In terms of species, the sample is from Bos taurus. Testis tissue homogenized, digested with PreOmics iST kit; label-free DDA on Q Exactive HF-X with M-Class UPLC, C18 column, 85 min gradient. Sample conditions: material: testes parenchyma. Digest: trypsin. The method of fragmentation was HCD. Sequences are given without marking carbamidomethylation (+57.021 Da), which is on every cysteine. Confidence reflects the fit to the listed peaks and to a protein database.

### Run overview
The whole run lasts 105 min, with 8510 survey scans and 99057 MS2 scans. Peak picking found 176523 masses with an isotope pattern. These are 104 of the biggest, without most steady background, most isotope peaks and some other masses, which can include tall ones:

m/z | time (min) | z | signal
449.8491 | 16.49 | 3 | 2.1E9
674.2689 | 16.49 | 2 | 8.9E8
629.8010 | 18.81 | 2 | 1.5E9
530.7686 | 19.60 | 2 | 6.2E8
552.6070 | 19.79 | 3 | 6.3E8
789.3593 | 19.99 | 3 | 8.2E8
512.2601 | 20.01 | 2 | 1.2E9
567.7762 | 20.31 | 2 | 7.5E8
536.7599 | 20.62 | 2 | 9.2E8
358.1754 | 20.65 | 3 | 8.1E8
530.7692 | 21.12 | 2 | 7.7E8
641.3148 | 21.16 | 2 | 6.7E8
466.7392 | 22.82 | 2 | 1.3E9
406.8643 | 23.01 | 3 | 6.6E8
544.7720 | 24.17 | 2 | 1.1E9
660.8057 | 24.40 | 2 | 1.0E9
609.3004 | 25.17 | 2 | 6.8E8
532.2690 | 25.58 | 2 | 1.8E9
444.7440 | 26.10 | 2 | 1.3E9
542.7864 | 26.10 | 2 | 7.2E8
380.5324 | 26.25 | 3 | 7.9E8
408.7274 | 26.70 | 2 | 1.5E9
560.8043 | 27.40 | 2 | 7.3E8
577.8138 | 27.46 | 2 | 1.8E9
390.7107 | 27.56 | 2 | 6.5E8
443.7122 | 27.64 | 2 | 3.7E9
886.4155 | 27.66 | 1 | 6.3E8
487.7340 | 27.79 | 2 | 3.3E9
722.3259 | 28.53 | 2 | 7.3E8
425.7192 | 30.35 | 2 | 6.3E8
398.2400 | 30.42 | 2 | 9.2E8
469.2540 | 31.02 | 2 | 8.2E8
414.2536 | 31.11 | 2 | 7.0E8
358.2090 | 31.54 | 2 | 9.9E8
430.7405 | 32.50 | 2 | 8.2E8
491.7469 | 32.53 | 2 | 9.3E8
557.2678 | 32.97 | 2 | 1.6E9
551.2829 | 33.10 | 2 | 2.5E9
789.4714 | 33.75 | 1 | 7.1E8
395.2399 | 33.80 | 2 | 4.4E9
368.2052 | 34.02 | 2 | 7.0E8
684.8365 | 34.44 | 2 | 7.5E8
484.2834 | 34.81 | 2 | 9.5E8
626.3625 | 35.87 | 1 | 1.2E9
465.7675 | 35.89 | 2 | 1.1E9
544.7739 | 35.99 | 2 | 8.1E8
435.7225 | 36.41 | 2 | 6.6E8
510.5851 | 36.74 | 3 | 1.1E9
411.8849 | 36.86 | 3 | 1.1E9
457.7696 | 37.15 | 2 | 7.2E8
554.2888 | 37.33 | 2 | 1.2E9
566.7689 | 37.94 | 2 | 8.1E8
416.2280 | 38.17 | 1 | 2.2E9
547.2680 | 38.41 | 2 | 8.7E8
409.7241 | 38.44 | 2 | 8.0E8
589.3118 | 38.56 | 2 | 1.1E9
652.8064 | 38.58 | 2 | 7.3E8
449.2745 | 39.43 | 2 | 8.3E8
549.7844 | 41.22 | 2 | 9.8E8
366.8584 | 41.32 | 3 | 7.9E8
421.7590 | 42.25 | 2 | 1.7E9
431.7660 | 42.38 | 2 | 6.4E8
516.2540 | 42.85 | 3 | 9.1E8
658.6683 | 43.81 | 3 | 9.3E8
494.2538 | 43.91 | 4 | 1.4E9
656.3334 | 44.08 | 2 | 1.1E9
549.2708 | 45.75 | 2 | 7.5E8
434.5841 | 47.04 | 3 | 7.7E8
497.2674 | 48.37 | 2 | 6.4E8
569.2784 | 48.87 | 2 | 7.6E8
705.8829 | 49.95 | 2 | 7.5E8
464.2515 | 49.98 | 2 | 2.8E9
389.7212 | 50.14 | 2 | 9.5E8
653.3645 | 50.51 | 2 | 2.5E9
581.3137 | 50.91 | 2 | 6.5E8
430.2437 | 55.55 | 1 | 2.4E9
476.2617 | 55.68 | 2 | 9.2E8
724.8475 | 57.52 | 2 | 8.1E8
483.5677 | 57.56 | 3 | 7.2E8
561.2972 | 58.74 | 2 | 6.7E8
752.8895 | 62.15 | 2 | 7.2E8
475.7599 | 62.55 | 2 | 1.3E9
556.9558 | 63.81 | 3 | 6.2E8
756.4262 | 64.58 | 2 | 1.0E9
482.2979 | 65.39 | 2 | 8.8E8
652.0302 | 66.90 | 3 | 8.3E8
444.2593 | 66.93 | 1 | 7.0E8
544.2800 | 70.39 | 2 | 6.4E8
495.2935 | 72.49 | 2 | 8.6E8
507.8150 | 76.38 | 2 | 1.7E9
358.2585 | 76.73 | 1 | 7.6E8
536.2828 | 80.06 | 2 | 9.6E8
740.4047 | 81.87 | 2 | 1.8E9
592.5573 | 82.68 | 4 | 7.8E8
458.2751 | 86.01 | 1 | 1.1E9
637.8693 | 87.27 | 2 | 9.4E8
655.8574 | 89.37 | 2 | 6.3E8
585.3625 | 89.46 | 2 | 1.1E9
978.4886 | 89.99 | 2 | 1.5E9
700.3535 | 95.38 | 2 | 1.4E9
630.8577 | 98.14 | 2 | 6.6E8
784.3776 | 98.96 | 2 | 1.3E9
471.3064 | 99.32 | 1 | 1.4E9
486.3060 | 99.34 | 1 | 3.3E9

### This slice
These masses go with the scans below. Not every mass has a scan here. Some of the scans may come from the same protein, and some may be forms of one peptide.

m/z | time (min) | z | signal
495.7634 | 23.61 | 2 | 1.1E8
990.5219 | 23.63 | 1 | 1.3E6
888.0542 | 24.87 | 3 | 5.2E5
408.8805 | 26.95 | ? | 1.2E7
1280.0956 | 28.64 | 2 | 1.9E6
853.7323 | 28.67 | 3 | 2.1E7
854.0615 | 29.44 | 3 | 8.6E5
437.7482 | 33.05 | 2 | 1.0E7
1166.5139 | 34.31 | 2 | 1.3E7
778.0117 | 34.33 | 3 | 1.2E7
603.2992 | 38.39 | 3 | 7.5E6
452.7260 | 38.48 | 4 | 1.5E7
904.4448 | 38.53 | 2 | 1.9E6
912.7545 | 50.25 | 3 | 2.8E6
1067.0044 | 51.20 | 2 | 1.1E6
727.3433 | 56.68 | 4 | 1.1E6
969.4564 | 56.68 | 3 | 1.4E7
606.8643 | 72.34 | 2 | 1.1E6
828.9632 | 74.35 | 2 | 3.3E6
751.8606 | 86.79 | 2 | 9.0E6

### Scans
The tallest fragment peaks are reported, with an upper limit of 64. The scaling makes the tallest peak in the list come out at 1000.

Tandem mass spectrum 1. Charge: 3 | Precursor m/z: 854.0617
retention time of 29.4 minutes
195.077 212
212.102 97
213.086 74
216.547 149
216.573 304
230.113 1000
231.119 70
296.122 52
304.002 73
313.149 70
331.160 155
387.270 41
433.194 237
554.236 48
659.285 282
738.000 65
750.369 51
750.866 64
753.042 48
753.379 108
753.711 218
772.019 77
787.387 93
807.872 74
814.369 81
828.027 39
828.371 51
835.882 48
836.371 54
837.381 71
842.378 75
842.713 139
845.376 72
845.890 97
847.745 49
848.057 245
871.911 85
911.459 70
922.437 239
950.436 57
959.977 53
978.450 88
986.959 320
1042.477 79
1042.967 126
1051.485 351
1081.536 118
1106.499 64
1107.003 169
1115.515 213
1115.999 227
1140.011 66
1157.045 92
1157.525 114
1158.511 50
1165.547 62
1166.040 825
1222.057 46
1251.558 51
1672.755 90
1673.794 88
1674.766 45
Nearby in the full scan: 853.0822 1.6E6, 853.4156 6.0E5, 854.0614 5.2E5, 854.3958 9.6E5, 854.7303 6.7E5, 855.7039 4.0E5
Top hit: TQTQEETQN[Deamidated]QERDLAKPEPTES
Probability: 65%
Runners-up: TQTQEETQNQ[Deamidated]ERDLAKPEPTES [15%]; TQTQEETQ[Deamidated]NQERDLAKPEPTES [5%]
The fragments leave the site open.
Labelled peaks (best match):
b(2)-H2O: 212.102
b(2)-NH3: 213.086
b(2): 230.113
b(3)-H2O: 313.149
b(3): 331.160
y(4): 433.194
y(6): 659.285
y(13)²⁺: 750.369
y(13)²⁺ 13C: 750.866
y(7): 787.387
y(14)²⁺: 807.872
precursor-H2O³⁺: 848.057
y(15)²⁺: 871.911
y(16)²⁺: 922.437
y(17)-NH3²⁺: 978.450
y(17)²⁺: 986.959
y(18)-H2O²⁺: 1042.477
y(18)-NH3²⁺: 1042.967
y(18)²⁺: 1051.485
y(19)-H2O²⁺: 1106.499
y(19)-NH3²⁺: 1107.003
y(19)²⁺: 1115.515
y(20)-H2O²⁺: 1157.045
y(20)-NH3²⁺: 1157.525
y(20)²⁺: 1166.040

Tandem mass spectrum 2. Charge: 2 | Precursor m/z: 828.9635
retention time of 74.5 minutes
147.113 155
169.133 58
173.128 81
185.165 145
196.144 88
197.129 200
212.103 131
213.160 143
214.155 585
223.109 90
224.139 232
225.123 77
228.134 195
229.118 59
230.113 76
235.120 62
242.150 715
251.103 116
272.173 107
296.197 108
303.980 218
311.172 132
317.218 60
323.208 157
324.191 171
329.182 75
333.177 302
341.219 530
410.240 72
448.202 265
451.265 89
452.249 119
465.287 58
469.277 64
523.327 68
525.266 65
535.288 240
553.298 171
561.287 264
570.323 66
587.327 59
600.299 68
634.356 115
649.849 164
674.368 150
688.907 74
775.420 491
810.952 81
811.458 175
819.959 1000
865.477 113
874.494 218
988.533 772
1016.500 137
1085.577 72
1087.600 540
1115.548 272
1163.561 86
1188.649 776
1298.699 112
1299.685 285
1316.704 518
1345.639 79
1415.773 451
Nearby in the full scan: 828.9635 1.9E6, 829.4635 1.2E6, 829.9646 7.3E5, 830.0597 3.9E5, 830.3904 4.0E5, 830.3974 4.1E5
Top hit: QLVQTVNVTIIDGEK
Probability: 99%
Labelled peaks:
y(1): 147.113
int(LV-CO): 185.165
int(QT-H2O): 212.103
int(LV): 213.160
a(2): 214.155
b(2)-H2O: 224.139
b(2)-NH3: 225.123
int(VQ): 228.134
int(ID): 229.118
int(QT): 230.113
b(2): 242.150
int(VQT-H2O): 311.172
b(3)-H2O: 323.208
b(3)-NH3: 324.191
int(VQT): 329.182
y(3): 333.177
b(3): 341.219
y(4): 448.202
b(4)-H2O: 451.265
b(4)-NH3: 452.249
b(4): 469.277
b(5)-NH3: 553.298
y(5): 561.287
b(5): 570.323
y(12)-H2O²⁺: 649.849
y(6): 674.368
y(7): 775.420
precursor-H2O²⁺: 819.959
b(8)-NH3: 865.477
y(8): 874.494
y(9): 988.533
y(10): 1087.600
y(11): 1188.649
y(12)-H2O: 1298.699
y(12)-NH3: 1299.685
y(12): 1316.704
y(13): 1415.773

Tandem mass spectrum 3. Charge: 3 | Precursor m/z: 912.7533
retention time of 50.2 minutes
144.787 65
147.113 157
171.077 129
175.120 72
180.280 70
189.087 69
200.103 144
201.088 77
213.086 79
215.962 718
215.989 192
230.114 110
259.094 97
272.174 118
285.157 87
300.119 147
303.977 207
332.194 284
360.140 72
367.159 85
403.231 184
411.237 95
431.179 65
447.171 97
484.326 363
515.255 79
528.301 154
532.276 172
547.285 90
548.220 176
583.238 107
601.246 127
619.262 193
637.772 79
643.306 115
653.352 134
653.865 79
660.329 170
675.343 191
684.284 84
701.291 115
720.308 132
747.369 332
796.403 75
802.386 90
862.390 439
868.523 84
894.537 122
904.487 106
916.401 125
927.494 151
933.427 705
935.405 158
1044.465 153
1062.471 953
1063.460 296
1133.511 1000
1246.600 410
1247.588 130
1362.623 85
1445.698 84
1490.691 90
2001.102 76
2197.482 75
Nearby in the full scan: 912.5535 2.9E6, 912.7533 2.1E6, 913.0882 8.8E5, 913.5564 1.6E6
Top hit: STEETATDVQTQAQLAEADSQEAGQK
Probability: 99%
Labelled peaks:
y(1): 147.113
b(2)-H2O: 171.077
b(2): 189.087
int(QA): 200.103
int(AE): 201.088
int(QT): 230.114
int(EE): 259.094
b(3)-H2O: 300.119
y(3): 332.194
int(TEE): 360.140
y(4): 403.231
int(EETA): 431.179
b(4): 447.171
y(5)-NH3: 515.255
y(5): 532.276
b(5): 548.220
b(6)-H2O: 601.246
b(6): 619.262
y(6)-NH3: 643.306
y(6): 660.329
b(7): 720.308
y(7): 747.369
y(8): 862.390
b(9)-H2O: 916.401
y(9): 933.427
b(10)-H2O: 1044.465
b(10): 1062.471
y(11): 1133.511
y(12): 1246.600
b(13): 1362.623
y(14): 1445.698

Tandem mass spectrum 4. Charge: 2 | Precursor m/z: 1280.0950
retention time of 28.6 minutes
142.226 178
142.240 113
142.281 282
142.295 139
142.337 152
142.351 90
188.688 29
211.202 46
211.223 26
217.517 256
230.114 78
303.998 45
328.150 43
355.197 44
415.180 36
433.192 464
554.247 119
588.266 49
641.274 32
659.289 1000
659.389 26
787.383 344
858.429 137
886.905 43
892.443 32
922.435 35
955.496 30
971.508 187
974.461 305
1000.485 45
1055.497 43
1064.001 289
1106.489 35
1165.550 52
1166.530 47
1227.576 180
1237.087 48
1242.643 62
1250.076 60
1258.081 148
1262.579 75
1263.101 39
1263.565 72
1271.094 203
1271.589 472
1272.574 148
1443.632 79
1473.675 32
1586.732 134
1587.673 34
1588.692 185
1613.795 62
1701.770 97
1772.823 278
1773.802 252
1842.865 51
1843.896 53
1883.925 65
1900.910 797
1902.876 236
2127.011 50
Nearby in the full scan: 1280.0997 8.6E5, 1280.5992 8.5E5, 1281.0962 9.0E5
Top hit: TQTQEETQNQERDLAKPEPTES
Probability: 99%
Labelled peaks:
b(2): 230.114
int(EPT): 328.150
int(KPE): 355.197
y(4)-H2O: 415.180
y(4): 433.192
int(PEPTE): 554.247
b(5): 588.266
y(6)-H2O: 641.274
y(6): 659.289
y(7): 787.383
y(8): 858.429
b(15)²⁺: 886.905
y(9): 971.508
b(18)-NH3²⁺: 1055.497
b(18)²⁺: 1064.001
y(19)-NH3²⁺: 1106.489
y(20)²⁺: 1165.550
b(21)²⁺: 1227.576
y(11): 1242.643
precursor-H2O²⁺: 1271.094
precursor-NH3²⁺: 1271.589
b(12): 1473.675
b(13): 1588.692
y(14): 1613.795
b(14): 1701.770
b(15): 1772.823
y(16): 1842.865
b(16): 1900.910
b(18): 2127.011

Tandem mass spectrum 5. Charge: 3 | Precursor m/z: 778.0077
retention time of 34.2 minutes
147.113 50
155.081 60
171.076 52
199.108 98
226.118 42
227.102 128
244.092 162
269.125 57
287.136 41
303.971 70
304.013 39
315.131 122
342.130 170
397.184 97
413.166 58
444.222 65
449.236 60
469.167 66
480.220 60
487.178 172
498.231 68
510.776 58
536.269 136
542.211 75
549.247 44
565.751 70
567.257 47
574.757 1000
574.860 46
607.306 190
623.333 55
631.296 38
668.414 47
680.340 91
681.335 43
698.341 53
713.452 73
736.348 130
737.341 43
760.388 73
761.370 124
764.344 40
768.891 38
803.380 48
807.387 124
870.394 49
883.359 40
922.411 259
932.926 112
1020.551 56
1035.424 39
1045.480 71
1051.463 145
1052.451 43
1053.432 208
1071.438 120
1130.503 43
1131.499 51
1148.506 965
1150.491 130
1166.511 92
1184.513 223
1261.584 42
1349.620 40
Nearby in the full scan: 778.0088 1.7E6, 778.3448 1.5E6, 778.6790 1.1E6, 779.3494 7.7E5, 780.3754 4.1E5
Top hit: GDAAGDPGNQTSIPEDAEASGGSTK
Probability: 99%
Labelled peaks:
y(1): 147.113
int(PG): 155.081
int(PE-CO): 199.108
int(PE): 227.102
b(3): 244.092
int(PGN): 269.125
a(4): 287.136
b(4): 315.131
int(PED): 342.130
int(PGNQ): 397.184
int(PEDA): 413.166
y(5): 449.236
b(6)-H2O: 469.167
b(6): 487.178
int(PGNQT): 498.231
y(6): 536.269
int(PEDAE): 542.211
y(12)-H2O²⁺: 565.751
y(12)²⁺: 574.757
y(7): 607.306
y(13)²⁺: 631.296
y(8): 736.348
y(9): 807.387
b(10): 883.359
y(10): 922.411
y(11): 1051.463
b(12)-H2O: 1053.432
b(12): 1071.438
y(12)-H2O: 1130.503
y(12)-H2O 13C: 1131.499
y(12): 1148.506
b(13)-H2O: 1166.511
b(13): 1184.513
y(13): 1261.584

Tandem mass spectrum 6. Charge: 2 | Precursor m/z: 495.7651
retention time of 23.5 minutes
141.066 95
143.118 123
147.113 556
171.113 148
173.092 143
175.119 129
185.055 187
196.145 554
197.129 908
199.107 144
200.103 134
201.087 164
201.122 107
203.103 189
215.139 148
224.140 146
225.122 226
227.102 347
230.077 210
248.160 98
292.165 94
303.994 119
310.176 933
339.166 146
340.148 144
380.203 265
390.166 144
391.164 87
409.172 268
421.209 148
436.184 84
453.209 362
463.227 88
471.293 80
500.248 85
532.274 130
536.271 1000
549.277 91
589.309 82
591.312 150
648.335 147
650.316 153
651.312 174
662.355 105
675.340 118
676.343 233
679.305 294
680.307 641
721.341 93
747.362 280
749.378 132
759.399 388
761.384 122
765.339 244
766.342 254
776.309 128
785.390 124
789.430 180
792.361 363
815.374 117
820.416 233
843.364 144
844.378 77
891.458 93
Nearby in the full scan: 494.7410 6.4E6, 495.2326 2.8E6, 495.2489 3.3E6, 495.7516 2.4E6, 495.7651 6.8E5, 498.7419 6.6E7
Top hit: VAATSIEGSR
Probability: 90%
Labelled peaks:
a(2): 143.118
b(2): 171.113
y(1): 175.119
b(3)-H2O: 224.140
y(6): 648.335
y(7): 749.378
y(8): 820.416
y(9): 891.458

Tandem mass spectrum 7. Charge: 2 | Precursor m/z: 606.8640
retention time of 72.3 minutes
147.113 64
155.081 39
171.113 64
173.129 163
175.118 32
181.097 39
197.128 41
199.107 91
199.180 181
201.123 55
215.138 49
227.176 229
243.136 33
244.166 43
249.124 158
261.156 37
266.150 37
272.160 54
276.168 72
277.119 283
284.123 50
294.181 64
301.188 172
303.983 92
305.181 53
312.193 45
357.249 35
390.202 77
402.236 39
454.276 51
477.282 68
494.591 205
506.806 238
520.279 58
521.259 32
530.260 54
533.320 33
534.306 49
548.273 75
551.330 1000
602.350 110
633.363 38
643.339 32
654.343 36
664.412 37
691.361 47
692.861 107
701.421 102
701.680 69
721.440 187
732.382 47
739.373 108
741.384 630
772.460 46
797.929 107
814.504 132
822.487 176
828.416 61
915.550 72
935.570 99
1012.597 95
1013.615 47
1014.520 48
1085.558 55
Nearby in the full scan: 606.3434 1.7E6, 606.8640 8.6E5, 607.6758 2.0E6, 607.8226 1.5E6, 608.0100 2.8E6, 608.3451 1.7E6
Top hit: SIPTIVSITPGK
Probability: 99%
Labelled peaks:
y(1): 147.113
a(2): 173.129
b(2): 201.123
y(3): 301.188
y(4): 402.236
y(10)²⁺: 506.806
y(6): 602.350
y(7): 701.421
y(8): 814.504
y(9): 915.550
y(10): 1012.597

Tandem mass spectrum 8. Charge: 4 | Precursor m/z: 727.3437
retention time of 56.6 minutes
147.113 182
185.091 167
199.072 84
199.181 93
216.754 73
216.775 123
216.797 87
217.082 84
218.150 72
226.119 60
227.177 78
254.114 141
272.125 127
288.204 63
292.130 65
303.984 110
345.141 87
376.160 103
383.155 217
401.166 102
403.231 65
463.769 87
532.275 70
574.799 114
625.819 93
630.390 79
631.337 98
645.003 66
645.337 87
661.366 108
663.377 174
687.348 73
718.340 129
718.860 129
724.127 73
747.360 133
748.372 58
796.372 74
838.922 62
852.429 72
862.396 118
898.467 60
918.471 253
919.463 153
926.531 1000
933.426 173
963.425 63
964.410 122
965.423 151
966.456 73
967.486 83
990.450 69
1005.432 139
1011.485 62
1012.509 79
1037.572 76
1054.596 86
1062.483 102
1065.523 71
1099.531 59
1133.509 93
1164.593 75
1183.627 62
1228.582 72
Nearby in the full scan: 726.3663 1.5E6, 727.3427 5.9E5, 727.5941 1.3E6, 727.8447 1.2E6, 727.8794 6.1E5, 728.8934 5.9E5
Against scan 3, this peptide measures about 170.11 Da heavier. Shared peaks include that scan's y(1), y(4), y(5), y(7), y(8), y(9) and y(11).
Top hit: LGSTEETATDVQTQAQLAEADSQEAGQK
Probability: 90%
Labelled peaks:
y(1): 147.113
y(4): 403.231
y(5): 532.275
y(7): 747.360
y(8): 862.396
y(9): 933.426
b(10): 1005.432
y(10): 1062.483
y(11): 1133.509
y(12)-H2O: 1228.582

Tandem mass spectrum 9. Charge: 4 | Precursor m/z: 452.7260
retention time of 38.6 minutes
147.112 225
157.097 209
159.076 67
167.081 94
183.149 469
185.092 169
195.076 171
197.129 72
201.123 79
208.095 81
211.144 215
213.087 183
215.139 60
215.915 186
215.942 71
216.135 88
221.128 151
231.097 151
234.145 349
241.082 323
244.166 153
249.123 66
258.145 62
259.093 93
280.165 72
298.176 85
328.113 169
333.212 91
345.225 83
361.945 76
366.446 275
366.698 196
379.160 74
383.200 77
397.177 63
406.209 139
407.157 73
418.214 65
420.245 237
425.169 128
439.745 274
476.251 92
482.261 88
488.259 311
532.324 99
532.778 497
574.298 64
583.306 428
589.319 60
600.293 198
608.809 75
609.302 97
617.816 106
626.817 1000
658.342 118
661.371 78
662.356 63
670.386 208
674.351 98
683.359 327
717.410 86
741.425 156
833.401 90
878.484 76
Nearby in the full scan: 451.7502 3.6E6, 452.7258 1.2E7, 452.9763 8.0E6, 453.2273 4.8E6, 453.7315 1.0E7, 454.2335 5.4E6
Top hit: EESPLSTGEHAHLSVSK
Probability: 99%
Labelled peaks:
y(1): 147.112
int(SP-CO): 157.097
int(TG): 159.076
int(SP-H2O): 167.081
int(PL-CO): 183.149
int(SP): 185.092
int(LS): 201.123
int(PL): 211.144
y(2)-H2O: 216.135
a(2): 231.097
y(2): 234.145
b(2)-H2O: 241.082
b(2): 259.093
int(SPL-H2O): 280.165
int(SPL): 298.176
b(3)-H2O: 328.113
y(3): 333.212
y(14)⁴⁺: 366.446
y(14)⁴⁺ 13C: 366.698
y(12)³⁺: 418.214
y(4): 420.245
b(4)-H2O: 425.169
y(8)²⁺: 439.745
y(14)³⁺: 488.259
y(10)²⁺: 532.778
y(11)-H2O²⁺: 574.298
y(11)²⁺: 583.306
y(12)-H2O²⁺: 617.816
y(12)²⁺: 626.817
y(6): 670.386
y(13)-H2O²⁺: 674.351
y(13)²⁺: 683.359
y(7): 741.425
y(8): 878.484

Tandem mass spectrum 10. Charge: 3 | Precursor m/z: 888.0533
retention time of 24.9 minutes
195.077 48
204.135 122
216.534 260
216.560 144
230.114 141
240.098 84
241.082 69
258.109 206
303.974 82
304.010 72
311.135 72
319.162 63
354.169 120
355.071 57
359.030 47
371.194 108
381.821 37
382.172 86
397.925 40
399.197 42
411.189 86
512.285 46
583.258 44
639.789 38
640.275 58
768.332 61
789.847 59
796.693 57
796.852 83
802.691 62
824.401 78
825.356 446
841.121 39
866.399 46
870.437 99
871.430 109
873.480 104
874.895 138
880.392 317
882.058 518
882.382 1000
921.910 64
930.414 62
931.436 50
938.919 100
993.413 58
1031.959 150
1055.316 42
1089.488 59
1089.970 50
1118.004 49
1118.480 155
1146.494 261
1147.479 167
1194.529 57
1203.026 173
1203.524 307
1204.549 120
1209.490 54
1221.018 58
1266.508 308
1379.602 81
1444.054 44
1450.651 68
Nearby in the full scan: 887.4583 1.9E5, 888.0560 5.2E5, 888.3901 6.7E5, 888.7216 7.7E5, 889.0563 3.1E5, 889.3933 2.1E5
Top hit: QELGGDGEQVGGQEGRESNTGEEDGK
Probability: 90%
Labelled peaks:
y(2): 204.135
a(2): 230.114
b(2)-H2O: 240.098
b(2)-NH3: 241.082
b(2): 258.109
y(3): 319.162
b(3)-NH3: 354.169
b(3): 371.194
b(4)-NH3: 411.189
y(12)²⁺: 639.789
y(14)²⁺: 768.332
y(15)²⁺: 796.852
y(16)²⁺: 825.356
y(17)²⁺: 874.895
precursor-H2O³⁺: 882.058
precursor-NH3³⁺: 882.382
y(18)-NH3²⁺: 930.414
y(18)²⁺: 938.919
y(20)²⁺: 1031.959
y(23)²⁺: 1146.494
y(24)-NH3²⁺: 1194.529
y(24)²⁺: 1203.026
y(11)-H2O: 1203.524
b(24)-H2O²⁺: 1221.018

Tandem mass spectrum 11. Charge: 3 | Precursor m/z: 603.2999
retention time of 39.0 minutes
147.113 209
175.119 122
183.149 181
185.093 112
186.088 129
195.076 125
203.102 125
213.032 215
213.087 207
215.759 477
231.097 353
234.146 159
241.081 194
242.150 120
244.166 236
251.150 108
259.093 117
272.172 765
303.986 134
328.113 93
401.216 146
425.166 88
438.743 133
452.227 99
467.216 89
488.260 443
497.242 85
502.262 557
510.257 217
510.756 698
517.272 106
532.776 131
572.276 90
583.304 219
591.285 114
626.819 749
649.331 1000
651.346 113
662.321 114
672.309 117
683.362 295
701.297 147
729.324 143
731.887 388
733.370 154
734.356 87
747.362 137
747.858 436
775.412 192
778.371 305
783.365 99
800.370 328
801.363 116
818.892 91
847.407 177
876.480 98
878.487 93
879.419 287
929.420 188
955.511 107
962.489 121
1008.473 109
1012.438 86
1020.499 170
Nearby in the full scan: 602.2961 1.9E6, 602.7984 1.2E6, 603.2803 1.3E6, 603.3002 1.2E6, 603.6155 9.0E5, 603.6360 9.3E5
Same neutral mass as scan 9, in a different charge state and at about the same time. Shared peaks include that scan's y(1), y(2), y(8), y(10)²⁺, y(11)²⁺, y(12)²⁺, y(13)²⁺ and y(14)³⁺.
Top hit: EESPLSTGEHAHLSVSK
Probability: 99%
Labelled peaks:
y(1): 147.113
a(2): 231.097
y(2): 234.146
b(2)-H2O: 241.081
b(2): 259.093
b(3)-H2O: 328.113
b(4)-H2O: 425.166
y(14)³⁺: 488.260
y(15)³⁺: 517.272
y(10)²⁺: 532.776
y(11)²⁺: 583.304
y(12)²⁺: 626.819
y(13)²⁺: 683.362
y(14)²⁺: 731.887
b(8): 801.363
y(8): 878.487

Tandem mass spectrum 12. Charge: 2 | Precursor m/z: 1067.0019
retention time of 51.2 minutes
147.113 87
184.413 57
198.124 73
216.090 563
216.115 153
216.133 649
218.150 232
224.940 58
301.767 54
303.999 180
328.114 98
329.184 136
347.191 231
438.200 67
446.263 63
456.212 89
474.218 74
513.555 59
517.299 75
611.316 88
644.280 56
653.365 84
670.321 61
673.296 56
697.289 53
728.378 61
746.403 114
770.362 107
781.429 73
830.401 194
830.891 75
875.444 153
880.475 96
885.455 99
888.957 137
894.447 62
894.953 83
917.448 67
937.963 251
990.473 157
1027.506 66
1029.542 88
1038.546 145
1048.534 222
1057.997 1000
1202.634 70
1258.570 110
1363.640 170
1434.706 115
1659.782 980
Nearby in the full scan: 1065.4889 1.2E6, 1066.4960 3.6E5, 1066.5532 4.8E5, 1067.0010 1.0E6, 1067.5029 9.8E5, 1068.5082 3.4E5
Top hit: EESKPQ[Deamidated]ACLVDETQAVEAK
Probability: 35%
Labelled peaks:
y(1): 147.113
int(SK-H2O): 198.124
int(SK): 216.133
y(2): 218.150
b(3)-H2O: 328.114
y(3)-H2O: 329.184
y(3): 347.191
y(4): 446.263
b(4)-H2O: 456.212
b(4): 474.218
y(5): 517.299
int(PQ[Deamidated]ACLV): 670.321
y(7): 746.403
y(15)²⁺: 830.401
y(8): 875.444
y(16)-H2O²⁺: 885.455
y(16)²⁺: 894.447
y(16)²⁺ 13C: 894.953
y(17)²⁺: 937.963
y(9): 990.473
precursor-H2O²⁺: 1057.997
y(11): 1202.634
b(11): 1258.570
y(15): 1659.782

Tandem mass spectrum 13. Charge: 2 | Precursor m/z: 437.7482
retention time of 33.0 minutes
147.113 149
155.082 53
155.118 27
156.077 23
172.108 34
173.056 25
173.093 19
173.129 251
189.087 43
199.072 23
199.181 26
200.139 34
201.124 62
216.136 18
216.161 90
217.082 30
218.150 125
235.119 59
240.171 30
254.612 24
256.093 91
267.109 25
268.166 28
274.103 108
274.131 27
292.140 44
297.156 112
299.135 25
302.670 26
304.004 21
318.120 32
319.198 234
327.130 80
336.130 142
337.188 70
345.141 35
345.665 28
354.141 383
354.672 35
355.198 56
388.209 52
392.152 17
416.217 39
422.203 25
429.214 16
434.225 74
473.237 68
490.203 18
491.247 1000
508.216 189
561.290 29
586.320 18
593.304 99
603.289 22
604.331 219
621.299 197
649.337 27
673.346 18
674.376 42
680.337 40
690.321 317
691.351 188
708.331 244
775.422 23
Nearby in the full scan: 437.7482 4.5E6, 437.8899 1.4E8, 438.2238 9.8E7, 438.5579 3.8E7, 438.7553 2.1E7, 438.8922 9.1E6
Relative to scan 2, the neutral mass is about 782.43 Da lighter. Recurring here: that scan's y(1), y(5), y(6) and y(7).
Top hit: VTIIDGEK
Probability: 60%
Labelled peaks:
y(1): 147.113
a(2): 173.129
b(2): 201.124
y(5): 561.290
y(6): 674.376
y(7): 775.422

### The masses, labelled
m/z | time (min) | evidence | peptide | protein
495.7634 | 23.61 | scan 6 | VAATSIEGSR | AKAP12
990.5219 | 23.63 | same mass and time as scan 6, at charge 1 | VAATSIEGSR | AKAP12
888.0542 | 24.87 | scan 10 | QELGGDGEQVGGQEGRESNTGEEDGK | AKAP12
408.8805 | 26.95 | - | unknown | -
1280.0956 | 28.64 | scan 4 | TQTQEETQNQERDLAKPEPTES | AKAP12
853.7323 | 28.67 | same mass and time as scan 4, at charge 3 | TQTQEETQNQERDLAKPEPTES | AKAP12
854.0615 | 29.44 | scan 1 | TQTQEETQN[Deamidated]QERDLAKPEPTES (site uncertain) | AKAP12
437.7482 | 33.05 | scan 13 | VTIIDGEK (uncertain) | AKAP12, if the peptide is right
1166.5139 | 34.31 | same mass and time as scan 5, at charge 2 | GDAAGDPGNQTSIPEDAEASGGSTK | AKAP12
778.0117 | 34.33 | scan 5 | GDAAGDPGNQTSIPEDAEASGGSTK | AKAP12
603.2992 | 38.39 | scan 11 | EESPLSTGEHAHLSVSK | AKAP12
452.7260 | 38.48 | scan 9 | EESPLSTGEHAHLSVSK | AKAP12
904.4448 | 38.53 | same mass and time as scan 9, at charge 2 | EESPLSTGEHAHLSVSK | AKAP12
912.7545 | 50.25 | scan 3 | STEETATDVQTQAQLAEADSQEAGQK | AKAP12
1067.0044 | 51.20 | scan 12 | EESKPQ[Deamidated]ACLVDETQAVEAK (only a guess) | AKAP12, if the peptide is right
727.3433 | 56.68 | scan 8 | LGSTEETATDVQTQAQLAEADSQEAGQK | AKAP12
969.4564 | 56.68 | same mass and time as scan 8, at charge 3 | LGSTEETATDVQTQAQLAEADSQEAGQK | AKAP12
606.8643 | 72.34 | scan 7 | SIPTIVSITPGK | AKAP12
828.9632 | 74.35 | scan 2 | QLVQTVNVTIIDGEK | AKAP12
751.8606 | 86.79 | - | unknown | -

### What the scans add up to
- Scans 1, 2, 3, 4, 5, 6, 7, 8, 9, 10 and 11: 9 peptides of A-kinase anchoring protein 12 (AKAP12, A0A3Q1MSB2). These scans cover residues 1335-1349, 1445-1456, 1472-1497, 1524-1551, 1580-1596, 1605-1614, 1664-1688 and 1719-1740 of its 1740 residues. Scans 12 and 13 may belong here too.